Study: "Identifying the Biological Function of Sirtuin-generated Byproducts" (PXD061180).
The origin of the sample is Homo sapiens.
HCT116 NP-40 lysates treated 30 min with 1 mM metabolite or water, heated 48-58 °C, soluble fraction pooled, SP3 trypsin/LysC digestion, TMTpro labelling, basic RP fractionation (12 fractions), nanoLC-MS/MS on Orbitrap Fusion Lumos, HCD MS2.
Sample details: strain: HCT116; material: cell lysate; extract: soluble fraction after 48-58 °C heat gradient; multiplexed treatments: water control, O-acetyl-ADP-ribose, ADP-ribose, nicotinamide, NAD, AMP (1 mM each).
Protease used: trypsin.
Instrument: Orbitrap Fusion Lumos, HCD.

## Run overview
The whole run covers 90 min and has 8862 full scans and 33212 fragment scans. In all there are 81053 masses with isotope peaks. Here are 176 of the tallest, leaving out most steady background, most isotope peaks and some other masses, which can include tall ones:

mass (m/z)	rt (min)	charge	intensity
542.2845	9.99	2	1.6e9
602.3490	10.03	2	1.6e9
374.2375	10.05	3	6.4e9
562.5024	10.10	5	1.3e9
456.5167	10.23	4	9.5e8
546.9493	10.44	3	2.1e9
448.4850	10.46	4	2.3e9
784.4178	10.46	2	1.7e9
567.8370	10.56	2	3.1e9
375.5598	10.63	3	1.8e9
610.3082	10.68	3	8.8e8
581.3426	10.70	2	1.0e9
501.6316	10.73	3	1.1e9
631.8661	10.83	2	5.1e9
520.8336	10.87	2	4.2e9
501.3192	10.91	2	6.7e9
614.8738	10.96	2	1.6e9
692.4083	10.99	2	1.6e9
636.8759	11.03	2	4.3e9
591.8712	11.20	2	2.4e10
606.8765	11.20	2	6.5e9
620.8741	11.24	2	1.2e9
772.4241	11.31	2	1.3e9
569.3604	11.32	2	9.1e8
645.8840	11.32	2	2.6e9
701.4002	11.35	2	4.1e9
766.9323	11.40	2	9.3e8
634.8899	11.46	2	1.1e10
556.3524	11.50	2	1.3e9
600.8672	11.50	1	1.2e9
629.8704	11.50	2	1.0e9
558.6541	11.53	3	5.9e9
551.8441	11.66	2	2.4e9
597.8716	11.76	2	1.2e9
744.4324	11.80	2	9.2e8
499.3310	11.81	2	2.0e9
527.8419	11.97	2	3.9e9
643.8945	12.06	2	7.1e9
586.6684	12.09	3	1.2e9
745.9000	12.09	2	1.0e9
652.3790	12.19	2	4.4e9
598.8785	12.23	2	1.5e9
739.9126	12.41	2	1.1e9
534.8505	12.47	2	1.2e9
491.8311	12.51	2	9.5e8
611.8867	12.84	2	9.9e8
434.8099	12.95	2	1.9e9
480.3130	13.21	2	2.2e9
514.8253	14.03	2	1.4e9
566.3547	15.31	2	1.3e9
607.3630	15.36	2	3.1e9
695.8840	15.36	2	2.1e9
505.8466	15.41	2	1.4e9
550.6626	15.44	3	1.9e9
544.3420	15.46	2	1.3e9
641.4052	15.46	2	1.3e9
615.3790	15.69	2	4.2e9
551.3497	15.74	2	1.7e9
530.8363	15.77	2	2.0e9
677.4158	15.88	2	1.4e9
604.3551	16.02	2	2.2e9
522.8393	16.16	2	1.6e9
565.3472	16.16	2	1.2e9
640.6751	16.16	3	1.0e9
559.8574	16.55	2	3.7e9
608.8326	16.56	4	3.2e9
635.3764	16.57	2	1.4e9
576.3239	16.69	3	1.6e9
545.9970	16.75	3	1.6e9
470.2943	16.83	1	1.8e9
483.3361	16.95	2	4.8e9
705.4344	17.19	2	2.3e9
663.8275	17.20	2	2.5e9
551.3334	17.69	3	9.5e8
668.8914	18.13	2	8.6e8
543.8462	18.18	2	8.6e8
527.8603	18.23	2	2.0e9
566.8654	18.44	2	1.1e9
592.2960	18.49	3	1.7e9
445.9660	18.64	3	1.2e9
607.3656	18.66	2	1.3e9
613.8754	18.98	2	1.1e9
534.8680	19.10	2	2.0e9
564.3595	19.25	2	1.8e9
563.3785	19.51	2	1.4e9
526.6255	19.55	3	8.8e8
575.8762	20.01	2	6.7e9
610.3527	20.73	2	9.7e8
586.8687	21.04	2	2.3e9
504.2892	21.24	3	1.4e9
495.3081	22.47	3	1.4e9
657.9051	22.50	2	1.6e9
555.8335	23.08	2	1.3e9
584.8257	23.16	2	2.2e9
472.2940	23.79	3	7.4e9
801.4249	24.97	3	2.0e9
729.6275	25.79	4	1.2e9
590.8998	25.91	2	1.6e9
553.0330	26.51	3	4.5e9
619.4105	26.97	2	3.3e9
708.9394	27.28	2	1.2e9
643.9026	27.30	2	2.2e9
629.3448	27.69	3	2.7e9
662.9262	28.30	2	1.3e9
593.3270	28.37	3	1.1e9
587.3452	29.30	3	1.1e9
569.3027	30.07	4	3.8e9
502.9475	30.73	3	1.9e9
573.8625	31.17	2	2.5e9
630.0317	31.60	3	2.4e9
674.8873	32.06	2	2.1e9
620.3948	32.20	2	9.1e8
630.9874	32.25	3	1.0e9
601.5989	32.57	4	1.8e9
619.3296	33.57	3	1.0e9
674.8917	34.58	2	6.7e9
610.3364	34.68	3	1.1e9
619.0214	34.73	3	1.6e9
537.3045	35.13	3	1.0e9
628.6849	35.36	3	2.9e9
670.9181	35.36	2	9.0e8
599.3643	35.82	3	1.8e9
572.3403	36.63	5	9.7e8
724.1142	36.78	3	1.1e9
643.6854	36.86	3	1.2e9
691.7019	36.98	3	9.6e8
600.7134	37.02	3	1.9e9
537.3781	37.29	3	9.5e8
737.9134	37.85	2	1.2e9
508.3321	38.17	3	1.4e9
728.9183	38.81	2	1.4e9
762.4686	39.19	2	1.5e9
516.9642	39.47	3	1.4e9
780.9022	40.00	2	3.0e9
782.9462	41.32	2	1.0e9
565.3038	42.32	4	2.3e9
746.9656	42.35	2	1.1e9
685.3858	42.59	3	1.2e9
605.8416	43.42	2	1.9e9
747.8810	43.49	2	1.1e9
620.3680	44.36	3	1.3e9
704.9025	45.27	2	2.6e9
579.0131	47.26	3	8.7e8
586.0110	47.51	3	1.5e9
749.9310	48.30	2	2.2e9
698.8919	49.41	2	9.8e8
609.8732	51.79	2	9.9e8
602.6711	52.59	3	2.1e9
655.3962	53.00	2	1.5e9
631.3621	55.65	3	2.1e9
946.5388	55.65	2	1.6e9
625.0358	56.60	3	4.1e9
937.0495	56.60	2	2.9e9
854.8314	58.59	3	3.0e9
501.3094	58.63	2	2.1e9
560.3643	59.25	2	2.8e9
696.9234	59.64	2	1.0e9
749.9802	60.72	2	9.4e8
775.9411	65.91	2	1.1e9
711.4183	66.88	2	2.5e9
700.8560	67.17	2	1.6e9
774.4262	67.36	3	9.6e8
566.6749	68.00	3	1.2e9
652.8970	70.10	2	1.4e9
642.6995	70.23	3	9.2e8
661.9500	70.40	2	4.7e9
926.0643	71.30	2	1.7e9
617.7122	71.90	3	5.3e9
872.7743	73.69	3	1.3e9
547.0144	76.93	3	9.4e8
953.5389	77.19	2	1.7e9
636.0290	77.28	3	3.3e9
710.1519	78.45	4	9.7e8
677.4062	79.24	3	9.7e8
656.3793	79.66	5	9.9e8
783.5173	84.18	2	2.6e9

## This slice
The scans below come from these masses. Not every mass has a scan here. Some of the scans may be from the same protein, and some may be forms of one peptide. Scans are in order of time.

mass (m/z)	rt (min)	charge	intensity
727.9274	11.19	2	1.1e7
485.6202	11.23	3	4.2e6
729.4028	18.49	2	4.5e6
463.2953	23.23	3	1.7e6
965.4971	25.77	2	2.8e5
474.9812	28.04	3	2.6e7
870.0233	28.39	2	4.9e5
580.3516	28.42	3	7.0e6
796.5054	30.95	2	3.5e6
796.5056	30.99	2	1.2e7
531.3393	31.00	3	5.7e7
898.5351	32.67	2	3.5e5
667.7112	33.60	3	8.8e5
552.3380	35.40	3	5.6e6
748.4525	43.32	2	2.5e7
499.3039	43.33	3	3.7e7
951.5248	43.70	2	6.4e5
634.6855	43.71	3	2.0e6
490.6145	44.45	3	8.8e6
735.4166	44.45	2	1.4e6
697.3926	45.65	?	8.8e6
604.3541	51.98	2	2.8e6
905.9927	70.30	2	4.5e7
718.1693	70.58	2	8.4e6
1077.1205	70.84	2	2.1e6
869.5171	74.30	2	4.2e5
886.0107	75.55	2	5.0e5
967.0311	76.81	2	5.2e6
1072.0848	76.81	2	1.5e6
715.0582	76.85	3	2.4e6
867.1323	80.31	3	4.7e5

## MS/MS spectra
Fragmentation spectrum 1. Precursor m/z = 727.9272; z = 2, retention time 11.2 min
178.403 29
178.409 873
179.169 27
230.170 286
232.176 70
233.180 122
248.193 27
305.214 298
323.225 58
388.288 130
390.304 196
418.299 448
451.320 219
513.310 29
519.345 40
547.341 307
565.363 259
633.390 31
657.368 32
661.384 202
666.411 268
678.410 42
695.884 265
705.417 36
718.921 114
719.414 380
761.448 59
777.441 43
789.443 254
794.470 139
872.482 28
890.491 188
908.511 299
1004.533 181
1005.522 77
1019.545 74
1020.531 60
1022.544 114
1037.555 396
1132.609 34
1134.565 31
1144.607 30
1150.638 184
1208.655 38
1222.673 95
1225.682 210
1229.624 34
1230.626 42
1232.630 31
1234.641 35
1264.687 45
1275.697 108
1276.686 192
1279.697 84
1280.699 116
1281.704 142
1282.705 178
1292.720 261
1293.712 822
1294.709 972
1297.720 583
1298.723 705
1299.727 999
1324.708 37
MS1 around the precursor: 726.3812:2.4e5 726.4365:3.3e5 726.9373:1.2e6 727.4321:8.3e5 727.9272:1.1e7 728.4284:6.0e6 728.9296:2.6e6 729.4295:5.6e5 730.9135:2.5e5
Matches:
1. [+304.2071]-IENQTNK[+304.2071] | firm, 99%
Fragment assignments: intact tag at 305.214, a1 at 390.304, b1 at 418.299, y1 at 451.320, a2 at 519.345, b2 at 547.341, y2 at 565.363, a3 at 633.390, b3 at 661.384, y3 at 666.411, precursor-H2O++ at 718.921, precursor-NH3++ at 719.414, a4 at 761.448, y4-NH3 at 777.441, b4 at 789.443, y4 at 794.470, b5-H2O at 872.482, b5 at 890.491, y5 at 908.511, b6 at 1004.533, y6-H2O at 1019.545, y6-NH3 at 1020.531, y6 at 1037.555

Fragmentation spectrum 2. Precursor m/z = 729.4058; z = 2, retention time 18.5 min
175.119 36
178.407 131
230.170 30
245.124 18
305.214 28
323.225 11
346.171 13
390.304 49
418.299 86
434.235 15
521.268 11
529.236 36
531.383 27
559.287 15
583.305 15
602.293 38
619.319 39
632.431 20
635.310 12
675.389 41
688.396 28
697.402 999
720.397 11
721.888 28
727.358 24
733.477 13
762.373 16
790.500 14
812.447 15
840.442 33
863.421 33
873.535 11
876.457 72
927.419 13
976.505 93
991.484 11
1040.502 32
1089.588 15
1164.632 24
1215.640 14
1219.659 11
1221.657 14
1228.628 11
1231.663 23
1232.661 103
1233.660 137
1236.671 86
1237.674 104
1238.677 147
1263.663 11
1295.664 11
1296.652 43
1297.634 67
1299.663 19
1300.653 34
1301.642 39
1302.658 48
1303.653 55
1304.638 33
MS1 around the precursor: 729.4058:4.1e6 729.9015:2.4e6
Matches:
1. [+304.2071]-ILTTGM[+15.9949]SATSR | good, 85%
Fragment assignments: y1 at 175.119, y2-NH3 at 245.124, intact tag at 305.214, y3-NH3 at 346.171, a1 at 390.304, b1 at 418.299, y4 at 434.235, y5 at 521.268, b2 at 531.383, b3 at 632.431, precursor-CH4SO++ at 697.402, precursor-H2O++ at 720.397, b4 at 733.477, y8-CH4SO at 762.373, b5 at 790.500, y9-CH4SO at 863.421, b6-CH4SO at 873.535, y9 at 927.419, y10-CH4SO at 976.505, y10 at 1040.502

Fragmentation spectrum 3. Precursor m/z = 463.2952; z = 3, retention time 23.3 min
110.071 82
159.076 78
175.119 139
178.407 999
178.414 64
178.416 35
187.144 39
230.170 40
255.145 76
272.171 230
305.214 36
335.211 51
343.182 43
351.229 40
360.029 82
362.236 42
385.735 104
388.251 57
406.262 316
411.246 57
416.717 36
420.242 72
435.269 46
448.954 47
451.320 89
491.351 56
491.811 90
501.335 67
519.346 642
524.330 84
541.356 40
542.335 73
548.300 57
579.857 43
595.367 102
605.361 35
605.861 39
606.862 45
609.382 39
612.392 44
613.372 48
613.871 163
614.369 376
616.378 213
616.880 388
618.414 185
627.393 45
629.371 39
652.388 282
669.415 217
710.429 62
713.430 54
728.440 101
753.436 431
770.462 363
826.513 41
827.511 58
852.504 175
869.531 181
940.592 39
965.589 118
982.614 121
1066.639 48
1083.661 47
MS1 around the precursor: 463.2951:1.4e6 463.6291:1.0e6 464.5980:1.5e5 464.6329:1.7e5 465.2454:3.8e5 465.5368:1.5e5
Matches:
1. [+304.2071]-TLVTGALRPR | firm, 99%
Fragment assignments: internal-TG at 159.076, y1 at 175.119, y2-NH3 at 255.145, y2 at 272.171, intact tag at 305.214, y6++ at 335.211, y7++ at 385.735, b1 at 406.262, y3-NH3 at 411.246, y8++ at 435.269, a2 at 491.351, y9++ at 491.811, b2-H2O at 501.335, b2 at 519.346, y4-NH3 at 524.330, y4 at 541.356, y5-NH3 at 595.367, y5 at 612.392, b3 at 618.414, y6-NH3 at 652.388, y6 at 669.415, y7-NH3 at 753.436, y7 at 770.462, y8-NH3 at 852.504, y8 at 869.531, y9-NH3 at 965.589, y9 at 982.614

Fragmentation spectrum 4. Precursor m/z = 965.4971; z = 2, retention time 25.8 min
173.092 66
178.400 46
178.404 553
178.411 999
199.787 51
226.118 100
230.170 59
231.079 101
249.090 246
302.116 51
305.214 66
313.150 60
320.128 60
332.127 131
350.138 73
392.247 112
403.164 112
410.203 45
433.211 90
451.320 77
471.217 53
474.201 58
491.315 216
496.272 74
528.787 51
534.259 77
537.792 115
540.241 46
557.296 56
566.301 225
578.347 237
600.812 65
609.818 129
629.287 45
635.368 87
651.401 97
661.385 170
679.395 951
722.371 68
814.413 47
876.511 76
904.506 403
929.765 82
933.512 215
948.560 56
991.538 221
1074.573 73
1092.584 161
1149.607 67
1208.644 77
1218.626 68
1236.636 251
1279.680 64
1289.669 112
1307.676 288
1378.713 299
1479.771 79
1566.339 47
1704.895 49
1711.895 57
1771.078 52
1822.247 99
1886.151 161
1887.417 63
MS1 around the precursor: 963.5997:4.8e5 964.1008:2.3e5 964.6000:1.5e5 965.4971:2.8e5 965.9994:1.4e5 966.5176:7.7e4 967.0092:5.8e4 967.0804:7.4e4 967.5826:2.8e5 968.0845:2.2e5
Matches:
1. [+304.2071]-SVSTPQSTGSAATM[+15.9949]TAL | good, 90%
Fragment assignments: internal-AT at 173.092, internal-PQ at 226.118, internal-TM[+15.9949]-H2O at 231.079, internal-TM[+15.9949] at 249.090, internal-ATM[+15.9949]-H2O at 302.116, intact tag at 305.214, internal-PQS at 313.150, internal-ATM[+15.9949] at 320.128, internal-TM[+15.9949]T-H2O at 332.127, internal-TM[+15.9949]T at 350.138, b1 at 392.247, y4-H2O at 433.211, internal-PQSTG at 471.217, b2 at 491.315, y5-H2O at 534.259, b3 at 578.347, a4 at 651.401, b4-H2O at 661.385, b4 at 679.395, a6 at 876.511, b6 at 904.506, b7 at 991.538, b8-H2O at 1074.573, b8 at 1092.584, b9 at 1149.607, a10 at 1208.644, b10-H2O at 1218.626, b10 at 1236.636, a11 at 1279.680, b11-H2O at 1289.669, b11 at 1307.676, b12 at 1378.713, b13 at 1479.771

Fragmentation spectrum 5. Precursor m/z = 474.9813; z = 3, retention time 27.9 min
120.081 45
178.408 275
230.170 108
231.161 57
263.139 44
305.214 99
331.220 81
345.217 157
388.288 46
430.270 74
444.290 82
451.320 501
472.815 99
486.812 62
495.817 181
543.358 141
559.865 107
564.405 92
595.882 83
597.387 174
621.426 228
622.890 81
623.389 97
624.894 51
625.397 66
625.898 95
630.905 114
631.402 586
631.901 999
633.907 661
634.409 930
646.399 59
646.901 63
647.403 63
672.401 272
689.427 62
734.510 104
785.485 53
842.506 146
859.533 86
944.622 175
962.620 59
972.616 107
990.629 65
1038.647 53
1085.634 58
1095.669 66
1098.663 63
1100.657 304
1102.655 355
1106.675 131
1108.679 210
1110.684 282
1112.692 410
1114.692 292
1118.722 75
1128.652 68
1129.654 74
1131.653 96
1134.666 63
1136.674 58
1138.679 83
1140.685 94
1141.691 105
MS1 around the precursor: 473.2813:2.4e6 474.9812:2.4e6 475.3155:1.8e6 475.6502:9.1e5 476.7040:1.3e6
Matches:
1. [+304.2071]-RVELGIK[+304.2071] | firm, 99%
Fragment assignments: b1++ at 231.161, intact tag at 305.214, b3++ at 345.217, b5++ at 430.270, y1 at 451.320, b6++ at 486.812, b2-NH3 at 543.358, y2 at 564.405, y3 at 621.426, b3-NH3 at 672.401, b3 at 689.427, y4 at 734.510, b4-NH3 at 785.485, b5-NH3 at 842.506, b5 at 859.533, a6 at 944.622, y6 at 962.620, b6 at 972.616

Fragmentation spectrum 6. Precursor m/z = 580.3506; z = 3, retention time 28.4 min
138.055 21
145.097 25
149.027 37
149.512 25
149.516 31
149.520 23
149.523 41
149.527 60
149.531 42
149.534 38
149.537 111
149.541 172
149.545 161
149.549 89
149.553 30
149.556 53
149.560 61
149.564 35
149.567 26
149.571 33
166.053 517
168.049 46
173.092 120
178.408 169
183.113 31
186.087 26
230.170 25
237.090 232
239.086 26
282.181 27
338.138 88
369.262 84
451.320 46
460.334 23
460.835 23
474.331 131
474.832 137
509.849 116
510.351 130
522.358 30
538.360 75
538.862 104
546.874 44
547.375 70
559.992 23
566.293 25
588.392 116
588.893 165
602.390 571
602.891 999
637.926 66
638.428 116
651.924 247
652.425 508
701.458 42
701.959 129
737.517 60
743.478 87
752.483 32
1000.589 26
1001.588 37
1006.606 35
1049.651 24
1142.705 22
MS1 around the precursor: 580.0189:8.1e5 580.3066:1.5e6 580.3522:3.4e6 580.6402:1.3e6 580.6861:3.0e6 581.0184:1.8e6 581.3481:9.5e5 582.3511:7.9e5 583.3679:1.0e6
Matches:
1. [+304.2071]-K[+304.2071]PIAGQVVTAM[+15.9949] | firm, 99%
Fragment assignments: y1 at 166.053, y2-CH4SO at 173.092, y2 at 237.090, internal-PIA at 282.181, y3 at 338.138, b1++ at 369.262, b3++ at 474.331, b3++ M+1 at 474.832, b4++ at 509.849, b4++ M+1 at 510.351, b5++ at 538.360, b6++ at 602.390, b7++ at 651.924, b8++ at 701.458, b1 at 737.517

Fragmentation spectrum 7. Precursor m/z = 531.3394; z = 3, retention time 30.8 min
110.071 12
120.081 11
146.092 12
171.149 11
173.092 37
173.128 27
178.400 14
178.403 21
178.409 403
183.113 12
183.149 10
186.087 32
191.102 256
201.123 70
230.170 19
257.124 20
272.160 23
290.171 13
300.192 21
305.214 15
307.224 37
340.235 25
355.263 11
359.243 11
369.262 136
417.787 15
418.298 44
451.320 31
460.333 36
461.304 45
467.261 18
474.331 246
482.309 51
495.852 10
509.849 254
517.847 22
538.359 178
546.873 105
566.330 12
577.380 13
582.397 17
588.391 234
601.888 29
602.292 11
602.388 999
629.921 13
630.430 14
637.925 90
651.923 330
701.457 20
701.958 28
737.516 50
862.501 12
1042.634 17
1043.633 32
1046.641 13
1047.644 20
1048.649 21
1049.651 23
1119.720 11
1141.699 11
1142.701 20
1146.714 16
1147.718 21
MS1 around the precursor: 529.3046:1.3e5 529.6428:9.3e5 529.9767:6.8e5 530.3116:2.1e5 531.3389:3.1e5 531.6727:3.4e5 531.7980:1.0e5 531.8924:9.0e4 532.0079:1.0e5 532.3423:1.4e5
Against scan 6, the neutral mass is about 147.03 Da lighter. Shared peaks include scan 6's b1, b1++, b3++, b4++, b5++, b6++, b7++ and b8++. Shifted by that mass: scan 6's y3 to 191.102 (y2 here).
Matches:
1. [+304.2071]-K[+304.2071]PIAGQVVTA | firm, 99%
Fragment assignments: y2-H2O at 173.092, internal-VT-CO at 173.128, internal-VT-H2O at 183.113, internal-GQ at 186.087, y2 at 191.102, internal-VT at 201.123, internal-AGQ at 257.124, y3-H2O at 272.160, y3 at 290.171, internal-VVT at 300.192, intact tag at 305.214, b1++ at 369.262, b2++ at 417.787, internal-PIAGQ at 467.261, b3++ at 474.331, b4++ at 509.849, b5++ at 538.359, internal-PIAGQV at 566.330, b6++ at 602.388, b7++ at 651.923, b8++ at 701.457, b8++ M+1 at 701.958, b1 at 737.516

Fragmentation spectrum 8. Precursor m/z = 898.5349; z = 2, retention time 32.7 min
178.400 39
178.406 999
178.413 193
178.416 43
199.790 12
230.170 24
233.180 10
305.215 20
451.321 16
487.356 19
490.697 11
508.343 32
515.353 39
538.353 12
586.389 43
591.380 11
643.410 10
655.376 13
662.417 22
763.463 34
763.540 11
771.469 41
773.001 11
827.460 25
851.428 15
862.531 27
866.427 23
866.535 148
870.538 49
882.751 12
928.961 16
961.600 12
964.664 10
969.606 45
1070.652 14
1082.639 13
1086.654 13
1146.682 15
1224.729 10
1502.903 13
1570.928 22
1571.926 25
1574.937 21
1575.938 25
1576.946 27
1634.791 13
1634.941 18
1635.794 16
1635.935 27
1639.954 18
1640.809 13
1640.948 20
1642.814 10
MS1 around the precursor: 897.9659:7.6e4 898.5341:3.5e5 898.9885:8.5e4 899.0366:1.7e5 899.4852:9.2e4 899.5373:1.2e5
Matches:
1. [+304.2071]-PIAGQVVTAM[+15.9949]GK[+304.2071] | good, 90%
Fragment assignments: intact tag at 305.215, y1 at 451.321, a2 at 487.356, y2 at 508.343, b2 at 515.353, b3 at 586.389, y3-CH4SO at 591.380, b4 at 643.410, y3 at 655.376, y4-CH4SO at 662.417, y5-CH4SO at 763.463, b5 at 771.469, y5 at 827.460, y6-CH4SO at 862.531, precursor-CH4SO++ at 866.535, b6 at 870.538, y7-CH4SO at 961.600, b7 at 969.606, b8 at 1070.652, y9-CH4SO at 1146.682, b10-CH4SO at 1224.729

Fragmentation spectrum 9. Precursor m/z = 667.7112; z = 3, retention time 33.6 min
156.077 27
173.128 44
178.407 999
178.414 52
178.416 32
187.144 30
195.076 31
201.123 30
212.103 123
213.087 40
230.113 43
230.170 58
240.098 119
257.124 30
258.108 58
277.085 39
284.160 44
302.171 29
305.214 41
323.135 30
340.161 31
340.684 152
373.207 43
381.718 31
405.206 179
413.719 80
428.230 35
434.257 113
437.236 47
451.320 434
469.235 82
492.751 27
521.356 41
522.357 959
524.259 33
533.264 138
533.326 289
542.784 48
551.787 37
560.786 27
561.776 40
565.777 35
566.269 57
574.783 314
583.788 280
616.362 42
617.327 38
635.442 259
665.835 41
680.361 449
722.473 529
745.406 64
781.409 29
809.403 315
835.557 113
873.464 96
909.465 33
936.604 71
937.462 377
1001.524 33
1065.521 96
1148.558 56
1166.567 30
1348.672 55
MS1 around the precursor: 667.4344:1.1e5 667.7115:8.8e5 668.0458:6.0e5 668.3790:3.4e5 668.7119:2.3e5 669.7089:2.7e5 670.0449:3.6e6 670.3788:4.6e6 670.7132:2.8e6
Matches:
1. [+304.2071]-EVM[+15.9949]EQQTLSIAK[+304.2071] | fair, 65%
2. [+304.2071]-EVM[+15.9949]EQQTISIAK[+304.2071] | speculative, 35%
Fragment assignments for the first candidate: internal-LS-CO at 173.128, internal-LS at 201.123, internal-QT-H2O at 212.103, internal-QT at 230.113, internal-EQ-H2O at 240.098, internal-QQ at 257.124, internal-EQ at 258.108, internal-M[+15.9949]E at 277.085, internal-TLS-H2O at 284.160, internal-TLS at 302.171, intact tag at 305.214, b1 at 434.257, y1 at 451.320, y2 at 522.357, b2 at 533.326, b3-CH4SO at 616.362, y3 at 635.442, b3 at 680.361, y4 at 722.473, b4-CH4SO at 745.406, a4 at 781.409, b4 at 809.403, y5 at 835.557, b5-CH4SO at 873.464, a5 at 909.465, y6 at 936.604, b5 at 937.462, b6-CH4SO at 1001.524, b6 at 1065.521, b7-H2O at 1148.558, b7 at 1166.567, b9-H2O at 1348.672

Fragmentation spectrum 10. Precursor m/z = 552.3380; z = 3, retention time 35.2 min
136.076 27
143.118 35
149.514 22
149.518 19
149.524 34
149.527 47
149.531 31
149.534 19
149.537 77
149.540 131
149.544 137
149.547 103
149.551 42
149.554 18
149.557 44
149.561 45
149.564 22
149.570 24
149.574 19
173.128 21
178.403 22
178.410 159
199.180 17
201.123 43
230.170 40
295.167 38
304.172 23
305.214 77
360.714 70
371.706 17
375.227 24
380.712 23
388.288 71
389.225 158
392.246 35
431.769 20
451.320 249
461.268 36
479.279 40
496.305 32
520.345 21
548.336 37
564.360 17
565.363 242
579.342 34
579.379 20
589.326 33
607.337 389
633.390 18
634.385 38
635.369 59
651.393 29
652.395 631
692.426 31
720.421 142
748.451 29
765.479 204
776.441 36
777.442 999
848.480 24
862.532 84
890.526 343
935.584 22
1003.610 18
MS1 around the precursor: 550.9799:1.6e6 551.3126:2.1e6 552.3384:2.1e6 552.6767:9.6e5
Matches:
1. [+304.2071]-SSQLGIISNK[+304.2071] | firm, 99%
Fragment assignments: internal-IS-CO at 173.128, internal-IS at 201.123, intact tag at 305.214, b1 at 392.246, y1 at 451.320, b2-H2O at 461.268, b2 at 479.279, y2-NH3 at 548.336, y2 at 565.363, a3 at 579.342, b3-H2O at 589.326, b3 at 607.337, y3-H2O at 634.385, y3-NH3 at 635.369, y3 at 652.395, a4 at 692.426, b4 at 720.421, y4-NH3 at 748.451, y4 at 765.479, b5 at 777.442, a6 at 862.532, b6 at 890.526, y6 at 935.584, b7 at 1003.610

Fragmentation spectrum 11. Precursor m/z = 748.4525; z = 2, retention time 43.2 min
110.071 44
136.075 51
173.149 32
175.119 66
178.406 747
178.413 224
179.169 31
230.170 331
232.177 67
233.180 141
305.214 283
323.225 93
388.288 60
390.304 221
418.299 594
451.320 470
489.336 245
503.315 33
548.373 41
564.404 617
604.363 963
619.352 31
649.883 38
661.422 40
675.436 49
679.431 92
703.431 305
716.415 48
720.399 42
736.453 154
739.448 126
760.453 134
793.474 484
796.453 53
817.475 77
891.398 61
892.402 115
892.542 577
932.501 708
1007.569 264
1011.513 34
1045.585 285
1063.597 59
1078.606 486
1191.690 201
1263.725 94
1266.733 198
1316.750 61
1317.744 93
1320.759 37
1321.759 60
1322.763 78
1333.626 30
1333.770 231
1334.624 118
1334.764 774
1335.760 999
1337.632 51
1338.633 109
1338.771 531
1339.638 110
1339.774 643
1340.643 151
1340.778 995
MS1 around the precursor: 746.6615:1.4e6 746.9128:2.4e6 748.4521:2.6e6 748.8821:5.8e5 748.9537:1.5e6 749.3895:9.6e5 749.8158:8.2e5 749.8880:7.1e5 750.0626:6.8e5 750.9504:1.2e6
Matches:
1. [+304.2071]-LADVGGDLK[+304.2071] | firm, 99%
Fragment assignments: intact tag at 305.214, a1 at 390.304, b1 at 418.299, y1 at 451.320, b2 at 489.336, y2 at 564.404, b3 at 604.363, y3-H2O at 661.422, a4 at 675.436, y3 at 679.431, b4 at 703.431, y4 at 736.453, precursor-H2O++ at 739.448, b5 at 760.453, y5 at 793.474, b6 at 817.475, y6 at 892.542, b7 at 932.501, y7 at 1007.569, b8 at 1045.585, y8 at 1078.606

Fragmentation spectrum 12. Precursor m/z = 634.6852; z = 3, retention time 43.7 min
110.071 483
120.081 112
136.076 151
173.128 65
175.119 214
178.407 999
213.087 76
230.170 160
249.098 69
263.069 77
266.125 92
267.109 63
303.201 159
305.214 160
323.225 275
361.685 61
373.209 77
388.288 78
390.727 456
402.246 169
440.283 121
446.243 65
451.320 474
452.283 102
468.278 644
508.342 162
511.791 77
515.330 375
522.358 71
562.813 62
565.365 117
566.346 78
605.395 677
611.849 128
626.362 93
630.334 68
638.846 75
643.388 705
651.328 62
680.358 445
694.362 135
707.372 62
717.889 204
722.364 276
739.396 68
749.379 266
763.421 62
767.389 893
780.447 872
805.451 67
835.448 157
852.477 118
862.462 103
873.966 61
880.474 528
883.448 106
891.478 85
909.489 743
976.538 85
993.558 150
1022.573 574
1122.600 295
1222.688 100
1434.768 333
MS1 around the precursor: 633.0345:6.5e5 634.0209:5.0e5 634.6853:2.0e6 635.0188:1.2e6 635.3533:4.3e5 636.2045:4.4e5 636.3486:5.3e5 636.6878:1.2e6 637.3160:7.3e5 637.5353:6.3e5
Matches:
1. [+304.2071]-YPDSILEHQIQVR | firm, 99%
Fragment assignments: imm H at 110.071, imm Y at 136.076, y1 at 175.119, internal-PD at 213.087, internal-EH-H2O at 249.098, internal-HQ at 266.125, internal-EH at 267.109, intact tag at 305.214, y6++ at 390.727, y3 at 402.246, a1 at 440.283, y7-H2O++ at 446.243, b1 at 468.278, y8++ at 511.791, y4 at 515.330, y10++ at 611.849, y5-NH3 at 626.362, b8++ at 630.334, y5 at 643.388, b3 at 680.358, b9++ at 694.362, y12++ at 717.889, a4 at 739.396, b4-H2O at 749.379, y6-NH3 at 763.421, b4 at 767.389, y6 at 780.447, a5 at 852.477, b5-H2O at 862.462, b5 at 880.474, y7-H2O at 891.478, y7 at 909.489, b6 at 993.558, y8 at 1022.573, b7 at 1122.600, y10 at 1222.688, y12 at 1434.768

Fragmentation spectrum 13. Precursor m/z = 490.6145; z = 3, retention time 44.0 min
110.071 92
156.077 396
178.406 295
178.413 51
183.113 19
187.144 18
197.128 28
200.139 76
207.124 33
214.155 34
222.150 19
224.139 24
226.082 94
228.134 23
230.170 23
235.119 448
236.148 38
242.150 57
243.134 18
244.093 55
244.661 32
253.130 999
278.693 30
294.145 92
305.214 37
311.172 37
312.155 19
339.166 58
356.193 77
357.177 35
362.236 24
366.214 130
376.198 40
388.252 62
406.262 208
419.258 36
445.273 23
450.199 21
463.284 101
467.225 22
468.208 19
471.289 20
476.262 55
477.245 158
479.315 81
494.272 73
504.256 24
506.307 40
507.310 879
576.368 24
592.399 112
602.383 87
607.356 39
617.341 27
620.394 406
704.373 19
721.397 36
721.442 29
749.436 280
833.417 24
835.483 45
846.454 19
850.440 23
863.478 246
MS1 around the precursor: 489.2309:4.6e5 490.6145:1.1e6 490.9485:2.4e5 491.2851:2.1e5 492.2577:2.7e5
Matches:
1. [+304.2071]-TTIENIQLPH | firm, 99%
Fragment assignments: imm H at 110.071, y1 at 156.077, internal-NI-CO at 200.139, internal-IQ-CO at 214.155, internal-EN-H2O at 226.082, internal-NI at 228.134, y2-H2O at 235.119, internal-IQ at 242.150, internal-IE at 243.134, internal-EN at 244.093, y2 at 253.130, intact tag at 305.214, internal-IEN-H2O at 339.166, internal-NIQ at 356.193, internal-IEN at 357.177, y3 at 366.214, b1 at 406.262, y4-H2O at 476.262, y4-NH3 at 477.245, a2 at 479.315, y4 at 494.272, b2 at 507.310, a3 at 592.399, b3-H2O at 602.383, y5 at 607.356, b3 at 620.394, y6-NH3 at 704.373, y6 at 721.397, a4 at 721.442, b4 at 749.436, y7-NH3 at 833.417, a5 at 835.483, b5-NH3 at 846.454, y7 at 850.440, b5 at 863.478

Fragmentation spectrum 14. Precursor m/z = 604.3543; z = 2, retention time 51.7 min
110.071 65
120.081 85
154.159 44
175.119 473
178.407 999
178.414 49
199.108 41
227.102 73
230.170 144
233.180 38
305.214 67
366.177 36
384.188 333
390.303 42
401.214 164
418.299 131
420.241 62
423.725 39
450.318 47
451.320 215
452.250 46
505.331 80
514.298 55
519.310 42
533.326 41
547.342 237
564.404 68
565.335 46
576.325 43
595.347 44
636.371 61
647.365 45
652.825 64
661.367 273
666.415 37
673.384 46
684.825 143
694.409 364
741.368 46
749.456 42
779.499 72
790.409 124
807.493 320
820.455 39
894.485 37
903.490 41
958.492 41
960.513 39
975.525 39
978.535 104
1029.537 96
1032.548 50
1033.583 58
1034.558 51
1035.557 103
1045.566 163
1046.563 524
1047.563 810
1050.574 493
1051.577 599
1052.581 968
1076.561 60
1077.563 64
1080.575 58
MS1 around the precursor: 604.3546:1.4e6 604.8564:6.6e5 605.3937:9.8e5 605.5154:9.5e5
Matches:
1. [+304.2071]-LEFLPER | firm, 98%
Fragment assignments: imm F at 120.081, y1 at 175.119, intact tag at 305.214, y3-NH3 at 384.188, a1 at 390.303, y3 at 401.214, b1 at 418.299, y4 at 514.298, b2 at 547.342, precursor-H2O++ at 595.347, y5 at 661.367, a3 at 666.415, b3 at 694.409, a4 at 779.499, y6 at 790.409, b4 at 807.493, b6 at 1033.583

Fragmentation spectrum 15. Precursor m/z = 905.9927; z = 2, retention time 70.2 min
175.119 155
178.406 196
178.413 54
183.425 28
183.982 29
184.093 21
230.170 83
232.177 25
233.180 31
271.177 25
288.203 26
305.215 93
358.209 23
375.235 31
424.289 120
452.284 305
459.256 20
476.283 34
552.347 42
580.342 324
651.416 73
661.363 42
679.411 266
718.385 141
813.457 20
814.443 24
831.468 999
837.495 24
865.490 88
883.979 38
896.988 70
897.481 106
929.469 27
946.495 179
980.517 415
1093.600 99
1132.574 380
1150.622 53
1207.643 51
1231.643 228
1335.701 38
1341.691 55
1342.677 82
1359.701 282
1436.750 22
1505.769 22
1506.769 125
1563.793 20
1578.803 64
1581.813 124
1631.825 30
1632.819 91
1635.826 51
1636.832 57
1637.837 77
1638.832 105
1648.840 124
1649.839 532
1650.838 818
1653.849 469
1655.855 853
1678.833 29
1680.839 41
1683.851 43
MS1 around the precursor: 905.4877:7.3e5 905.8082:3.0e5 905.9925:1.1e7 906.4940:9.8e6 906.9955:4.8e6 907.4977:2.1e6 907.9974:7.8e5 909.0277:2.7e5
Matches:
1. [+304.2071]-FQVWDLGGQTSIR | firm, 99%
Fragment assignments: y1 at 175.119, y2-NH3 at 271.177, y2 at 288.203, intact tag at 305.215, y3-NH3 at 358.209, y3 at 375.235, a1 at 424.289, b1 at 452.284, y4-NH3 at 459.256, y4 at 476.283, a2 at 552.347, b2 at 580.342, a3 at 651.416, y6 at 661.363, b3 at 679.411, y7 at 718.385, y8-H2O at 813.457, y8-NH3 at 814.443, y8 at 831.468, a4 at 837.495, b4 at 865.490, precursor-H2O++ at 896.988, precursor-NH3++ at 897.481, y9-NH3 at 929.469, y9 at 946.495, b5 at 980.517, b6 at 1093.600, y10 at 1132.574, b7 at 1150.622, b8 at 1207.643, y11 at 1231.643, b9 at 1335.701, y12-H2O at 1341.691, y12-NH3 at 1342.677, y12 at 1359.701, b10 at 1436.750, b11-H2O at 1505.769, b11-NH3 at 1506.769

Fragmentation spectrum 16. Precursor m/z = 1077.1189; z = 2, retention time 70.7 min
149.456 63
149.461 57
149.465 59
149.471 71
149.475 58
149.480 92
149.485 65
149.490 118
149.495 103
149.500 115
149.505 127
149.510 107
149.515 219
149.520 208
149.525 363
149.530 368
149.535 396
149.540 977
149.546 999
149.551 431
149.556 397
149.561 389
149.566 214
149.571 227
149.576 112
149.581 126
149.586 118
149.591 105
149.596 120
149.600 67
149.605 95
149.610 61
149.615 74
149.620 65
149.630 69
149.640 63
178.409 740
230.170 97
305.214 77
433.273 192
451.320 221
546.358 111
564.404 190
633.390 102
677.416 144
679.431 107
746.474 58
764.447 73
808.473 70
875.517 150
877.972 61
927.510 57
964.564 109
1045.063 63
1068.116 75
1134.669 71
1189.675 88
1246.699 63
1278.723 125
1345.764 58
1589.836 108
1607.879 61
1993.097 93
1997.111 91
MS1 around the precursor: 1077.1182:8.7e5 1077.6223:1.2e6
Matches:
1. [+304.2071]-QLSLEGSGLGVEDLK[+304.2071] | firm, 99%
Fragment assignments: intact tag at 305.214, b1 at 433.273, y1 at 451.320, b2 at 546.358, y2 at 564.404, b3 at 633.390, y3 at 679.431, b4 at 746.474, y4 at 808.473, b5 at 875.517, y6 at 964.564, precursor-H2O++ at 1068.116, y8 at 1134.669, b9 at 1189.675, b10 at 1246.699, y10 at 1278.723, b11 at 1345.764, b13 at 1589.836, y13 at 1607.879

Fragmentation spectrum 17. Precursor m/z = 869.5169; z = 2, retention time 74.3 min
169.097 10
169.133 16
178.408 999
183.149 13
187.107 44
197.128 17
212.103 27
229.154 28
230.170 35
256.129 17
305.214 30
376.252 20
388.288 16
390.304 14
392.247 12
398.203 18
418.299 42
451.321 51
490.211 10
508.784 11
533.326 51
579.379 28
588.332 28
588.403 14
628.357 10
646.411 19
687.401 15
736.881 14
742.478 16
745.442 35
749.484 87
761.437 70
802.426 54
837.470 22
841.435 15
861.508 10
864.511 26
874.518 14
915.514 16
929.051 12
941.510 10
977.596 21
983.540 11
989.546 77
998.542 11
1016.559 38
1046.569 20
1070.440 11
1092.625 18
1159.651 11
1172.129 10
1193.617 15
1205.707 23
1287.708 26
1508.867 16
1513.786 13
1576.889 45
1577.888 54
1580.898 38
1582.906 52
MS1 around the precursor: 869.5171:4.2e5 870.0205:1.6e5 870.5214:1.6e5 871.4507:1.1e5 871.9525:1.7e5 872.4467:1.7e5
Matches:
1. [+304.2071]-LDLDIDGLQK[+304.2071] | firm, 99%
Fragment assignments: intact tag at 305.214, a1 at 390.304, b1 at 418.299, y1 at 451.321, b2 at 533.326, y2 at 579.379, b3 at 646.411, y4 at 749.484, b4 at 761.437, y5 at 864.511, b5 at 874.518, y6 at 977.596, b6 at 989.546, b7 at 1046.569, y7 at 1092.625, b8 at 1159.651, y8 at 1205.707, b9 at 1287.708

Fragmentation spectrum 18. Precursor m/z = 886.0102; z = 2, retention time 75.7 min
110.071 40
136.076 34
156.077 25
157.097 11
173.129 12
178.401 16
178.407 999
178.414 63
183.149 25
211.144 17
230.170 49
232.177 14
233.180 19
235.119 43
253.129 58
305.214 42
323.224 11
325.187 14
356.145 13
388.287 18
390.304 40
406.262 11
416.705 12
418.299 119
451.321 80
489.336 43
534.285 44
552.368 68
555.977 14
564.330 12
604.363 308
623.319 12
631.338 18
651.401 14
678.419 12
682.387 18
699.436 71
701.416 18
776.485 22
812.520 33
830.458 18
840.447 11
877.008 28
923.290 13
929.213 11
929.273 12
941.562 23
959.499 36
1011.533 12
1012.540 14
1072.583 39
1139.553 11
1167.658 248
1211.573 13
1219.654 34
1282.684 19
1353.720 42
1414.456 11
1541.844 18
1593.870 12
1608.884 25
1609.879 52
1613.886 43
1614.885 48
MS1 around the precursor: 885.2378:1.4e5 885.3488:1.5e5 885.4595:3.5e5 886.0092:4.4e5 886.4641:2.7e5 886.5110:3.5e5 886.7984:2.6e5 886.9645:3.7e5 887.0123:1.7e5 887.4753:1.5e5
Matches:
1. [+304.2071]-IADPEELFTK[+304.2071] | firm, 99%
Fragment assignments: intact tag at 305.214, internal-PEE at 356.145, a1 at 390.304, b1 at 418.299, y1 at 451.321, b2 at 489.336, y2 at 552.368, b3 at 604.363, y3 at 699.436, b4 at 701.416, y4 at 812.520, b5 at 830.458, precursor-H2O++ at 877.008, y5 at 941.562, b6 at 959.499, b7 at 1072.583, y7 at 1167.658, b8 at 1219.654, y8 at 1282.684, y9 at 1353.720

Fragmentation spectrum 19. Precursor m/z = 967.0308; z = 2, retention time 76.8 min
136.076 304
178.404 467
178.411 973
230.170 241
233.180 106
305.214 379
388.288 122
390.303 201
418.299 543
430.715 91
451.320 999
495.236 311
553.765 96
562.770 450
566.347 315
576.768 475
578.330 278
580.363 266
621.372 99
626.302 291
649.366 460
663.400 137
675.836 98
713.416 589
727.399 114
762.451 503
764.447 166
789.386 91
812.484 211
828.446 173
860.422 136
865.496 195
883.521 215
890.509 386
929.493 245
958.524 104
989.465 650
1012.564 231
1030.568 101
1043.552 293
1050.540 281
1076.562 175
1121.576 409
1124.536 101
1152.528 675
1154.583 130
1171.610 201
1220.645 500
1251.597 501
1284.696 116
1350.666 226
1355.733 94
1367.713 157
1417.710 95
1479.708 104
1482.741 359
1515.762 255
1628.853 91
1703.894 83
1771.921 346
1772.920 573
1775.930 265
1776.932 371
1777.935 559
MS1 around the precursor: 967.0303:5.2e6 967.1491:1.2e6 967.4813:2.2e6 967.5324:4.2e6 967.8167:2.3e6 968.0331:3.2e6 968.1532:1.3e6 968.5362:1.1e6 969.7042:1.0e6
Matches:
1. [+304.2071]-LC[+57.0215]ALQC[+57.0215]AVFDK[+304.2071] | firm, 99%
Fragment assignments: intact tag at 305.214, a1 at 390.303, b1 at 418.299, y1 at 451.320, y2 at 566.347, b2 at 578.330, a3 at 621.372, b3 at 649.366, y3 at 713.416, b4 at 762.451, y4 at 812.484, y5 at 883.521, b5 at 890.509, precursor-NH3++ at 958.524, y6 at 1043.552, b6 at 1050.540, b7 at 1121.576, y7-NH3 at 1154.583, y7 at 1171.610, b8 at 1220.645, y8 at 1284.696, y9 at 1355.733, b9 at 1367.713, b10 at 1482.741, y10 at 1515.762

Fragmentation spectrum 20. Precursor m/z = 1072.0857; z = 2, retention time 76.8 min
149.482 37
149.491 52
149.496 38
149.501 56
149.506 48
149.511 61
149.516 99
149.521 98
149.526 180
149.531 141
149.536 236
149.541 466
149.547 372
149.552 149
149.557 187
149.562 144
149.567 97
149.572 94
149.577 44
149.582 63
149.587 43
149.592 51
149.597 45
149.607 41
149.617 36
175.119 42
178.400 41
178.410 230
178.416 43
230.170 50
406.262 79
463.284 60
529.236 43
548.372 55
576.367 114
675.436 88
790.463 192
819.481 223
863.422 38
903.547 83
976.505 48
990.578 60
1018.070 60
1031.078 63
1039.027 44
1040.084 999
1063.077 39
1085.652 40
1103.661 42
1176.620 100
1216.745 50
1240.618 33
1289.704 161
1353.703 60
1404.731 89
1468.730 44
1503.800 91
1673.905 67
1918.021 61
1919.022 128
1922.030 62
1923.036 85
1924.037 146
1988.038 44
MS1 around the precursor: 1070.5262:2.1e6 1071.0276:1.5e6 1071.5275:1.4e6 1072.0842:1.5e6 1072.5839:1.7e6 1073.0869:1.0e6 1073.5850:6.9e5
Against scan 2, this peptide measures about 685.36 Da heavier. The peaks in common include that scan's y1. Moved by the same mass: that scan's b1 to 1103.661 (b8 here), b2 to 1216.745 (b9 here).
Matches:
1. [+304.2071]-TGIVDISILTTGM[+15.9949]SATSR | firm, 99%
Fragment assignments: y1 at 175.119, b1 at 406.262, b2 at 463.284, a3 at 548.372, b3 at 576.367, b4 at 675.436, b5 at 790.463, y9-CH4SO at 863.422, b6 at 903.547, y10-CH4SO at 976.505, b7 at 990.578, precursor-CH4SO++ at 1040.084, precursor-H2O++ at 1063.077, b8-H2O at 1085.652, b8 at 1103.661, y12-CH4SO at 1176.620, b9 at 1216.745, y12 at 1240.618, y13-CH4SO at 1289.704, y13 at 1353.703, y14-CH4SO at 1404.731, y14 at 1468.730, y15-CH4SO at 1503.800, y17-CH4SO at 1673.905

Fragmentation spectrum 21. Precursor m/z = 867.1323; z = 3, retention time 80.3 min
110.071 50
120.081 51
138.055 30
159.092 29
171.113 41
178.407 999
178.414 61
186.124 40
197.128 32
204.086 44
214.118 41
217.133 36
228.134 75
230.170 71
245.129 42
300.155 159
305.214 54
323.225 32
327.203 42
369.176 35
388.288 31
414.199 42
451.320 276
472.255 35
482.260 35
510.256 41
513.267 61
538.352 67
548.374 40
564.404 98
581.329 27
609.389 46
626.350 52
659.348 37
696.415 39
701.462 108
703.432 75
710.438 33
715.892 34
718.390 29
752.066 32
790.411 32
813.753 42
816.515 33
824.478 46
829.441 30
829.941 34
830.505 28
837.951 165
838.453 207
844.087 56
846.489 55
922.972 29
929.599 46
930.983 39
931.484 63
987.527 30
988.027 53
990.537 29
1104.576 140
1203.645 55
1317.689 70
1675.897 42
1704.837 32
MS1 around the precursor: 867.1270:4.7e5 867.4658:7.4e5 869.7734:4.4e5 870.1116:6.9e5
Matches:
1. LGEINVIGEPFLNVNC[+57.0215]EHIK[+304.2071] | firm, 99%
Fragment assignments: imm H at 110.071, imm F at 120.081, b2 at 171.113, b3 at 300.155, intact tag at 305.214, internal-INV at 327.203, internal-GEIN at 414.199, y1 at 451.320, internal-PFLN at 472.255, b5-NH3 at 510.256, y2 at 564.404, b6 at 626.350, y8++ at 659.348, y3 at 701.462, y9++ at 715.892, y11-NH3++ at 829.441, y11-NH3++ M+1 at 829.941, y4 at 830.505, y11++ at 837.951, y11++ M+1 at 838.453, y13++ at 930.983, y13++ M+1 at 931.484, y14++ at 987.527, y14++ M+1 at 988.027, y5 at 990.537, y6 at 1104.576, y7 at 1203.645, y8 at 1317.689

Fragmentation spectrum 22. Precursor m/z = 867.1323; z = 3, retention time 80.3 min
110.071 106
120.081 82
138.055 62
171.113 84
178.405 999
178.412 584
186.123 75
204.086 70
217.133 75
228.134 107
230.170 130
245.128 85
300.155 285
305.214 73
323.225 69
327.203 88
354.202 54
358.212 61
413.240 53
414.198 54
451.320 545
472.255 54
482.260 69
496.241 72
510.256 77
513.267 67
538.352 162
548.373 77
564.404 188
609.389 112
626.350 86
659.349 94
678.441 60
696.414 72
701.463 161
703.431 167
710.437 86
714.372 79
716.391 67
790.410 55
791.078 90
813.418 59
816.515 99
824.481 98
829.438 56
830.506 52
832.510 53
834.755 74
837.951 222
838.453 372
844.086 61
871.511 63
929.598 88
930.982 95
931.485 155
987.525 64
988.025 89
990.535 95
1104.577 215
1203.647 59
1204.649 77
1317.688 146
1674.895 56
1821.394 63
Same precursor as scan 21 and at about the same time. Shared peaks include that scan's y5, y6, y7, y8, y8++, y11++, y13++ and y14++.
Matches:
1. LGEINVIGEPFLNVNC[+57.0215]EHIK[+304.2071] | firm, 99%
Fragment assignments: imm H at 110.071, imm F at 120.081, b2 at 171.113, b3 at 300.155, intact tag at 305.214, internal-INV at 327.203, internal-PFL at 358.212, b4 at 413.240, internal-GEIN at 414.198, y1 at 451.320, internal-PFLN at 472.255, b5-NH3 at 510.256, y2 at 564.404, b6 at 626.350, y8++ at 659.349, y3 at 701.463, y11-NH3++ at 829.438, y4 at 830.506, y11++ at 837.951, y11++ M+1 at 838.453, y13++ at 930.982, y13++ M+1 at 931.485, y14++ at 987.525, y14++ M+1 at 988.025, y5 at 990.535, y6 at 1104.577, y7 at 1203.647, y7 M+1 at 1204.649, y8 at 1317.688, y11 at 1674.895

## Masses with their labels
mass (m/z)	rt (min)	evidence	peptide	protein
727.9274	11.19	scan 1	[+304.2071]-IENQTNK[+304.2071]	ATF7IP
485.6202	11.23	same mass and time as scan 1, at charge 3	[+304.2071]-IENQTNK[+304.2071]	ATF7IP
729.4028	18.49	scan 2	[+304.2071]-ILTTGM[+15.9949]SATSR	MCM4
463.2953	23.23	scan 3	[+304.2071]-TLVTGALRPR	RPAP1
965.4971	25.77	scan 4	[+304.2071]-SVSTPQSTGSAATM[+15.9949]TAL	SYNRG
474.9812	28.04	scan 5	[+304.2071]-RVELGIK[+304.2071]	SYNRG
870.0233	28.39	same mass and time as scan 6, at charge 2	[+304.2071]-K[+304.2071]PIAGQVVTAM[+15.9949]	PXN
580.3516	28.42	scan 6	[+304.2071]-K[+304.2071]PIAGQVVTAM[+15.9949]	PXN
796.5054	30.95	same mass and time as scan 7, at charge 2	[+304.2071]-K[+304.2071]PIAGQVVTA	PXN (or a close relative)
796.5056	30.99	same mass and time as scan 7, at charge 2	[+304.2071]-K[+304.2071]PIAGQVVTA	PXN (or a close relative)
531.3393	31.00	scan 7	[+304.2071]-K[+304.2071]PIAGQVVTA	PXN (or a close relative)
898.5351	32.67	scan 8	[+304.2071]-PIAGQVVTAM[+15.9949]GK[+304.2071]	PXN
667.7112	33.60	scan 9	[+304.2071]-EVM[+15.9949]EQQTLSIAK[+304.2071] (I or L uncertain)	MCM4 (or a close relative)
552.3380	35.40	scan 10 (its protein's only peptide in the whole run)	[+304.2071]-SSQLGIISNK[+304.2071]	SMG7 (rests on one peptide)
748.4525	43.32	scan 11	[+304.2071]-LADVGGDLK[+304.2071]	SYNRG
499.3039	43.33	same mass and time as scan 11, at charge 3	[+304.2071]-LADVGGDLK[+304.2071]	SYNRG
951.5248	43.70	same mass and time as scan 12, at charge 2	[+304.2071]-YPDSILEHQIQVR	MCM4
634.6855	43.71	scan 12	[+304.2071]-YPDSILEHQIQVR	MCM4
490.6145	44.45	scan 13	[+304.2071]-TTIENIQLPH	MCM4
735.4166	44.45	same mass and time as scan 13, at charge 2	[+304.2071]-TTIENIQLPH	MCM4
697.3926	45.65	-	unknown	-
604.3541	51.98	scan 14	[+304.2071]-LEFLPER	RPAP1
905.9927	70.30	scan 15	[+304.2071]-FQVWDLGGQTSIR	ARL1
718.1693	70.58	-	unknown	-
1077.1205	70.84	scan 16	[+304.2071]-QLSLEGSGLGVEDLK[+304.2071]	SYNRG
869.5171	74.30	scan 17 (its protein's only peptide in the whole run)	[+304.2071]-LDLDIDGLQK[+304.2071]	CCP110 (rests on one peptide)
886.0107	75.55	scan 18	[+304.2071]-IADPEELFTK[+304.2071]	STK26
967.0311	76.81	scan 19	[+304.2071]-LC[+57.0215]ALQC[+57.0215]AVFDK[+304.2071]	ATF7IP
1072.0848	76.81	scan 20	[+304.2071]-TGIVDISILTTGM[+15.9949]SATSR	MCM4
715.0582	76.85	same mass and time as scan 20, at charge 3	[+304.2071]-TGIVDISILTTGM[+15.9949]SATSR	MCM4
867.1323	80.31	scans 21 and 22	LGEINVIGEPFLNVNC[+57.0215]EHIK[+304.2071]	MCM4

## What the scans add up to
- Scans 1 and 19: 2 peptides of Activating transcription factor 7-interacting protein 1 (ATF7IP, Q6VMQ6). These scans cover residues 607-617 and 932-938 of its 1270 residues.
- Scans 2, 9, 12, 13, 20, 21 and 22: 6 peptides of DNA replication licensing factor MCM4 (MCM4, P33991). These scans cover residues 197-216, 249-261, 589-600, 629-638 and 778-795 of its 863 residues. 1 of the peptides could also come from a close relative.
- Scans 3 and 14: 2 peptides of RNA polymerase II-associated protein 1 (RPAP1, Q9BWH6). These scans cover residues 1009-1015 and 1290-1299 of its 1393 residues.
- Scans 4, 5, 11 and 16: 4 peptides of Synergin gamma (SYNRG, Q9UMZ2). These scans cover residues 642-658, 750-764, 840-848 and 1183-1189 of its 1314 residues.
- Scans 6, 7 and 8: 3 peptides of Paxillin (PXN, P49023). These scans cover residues 363-375 of its 591 residues. 1 of the peptides could also come from a close relative.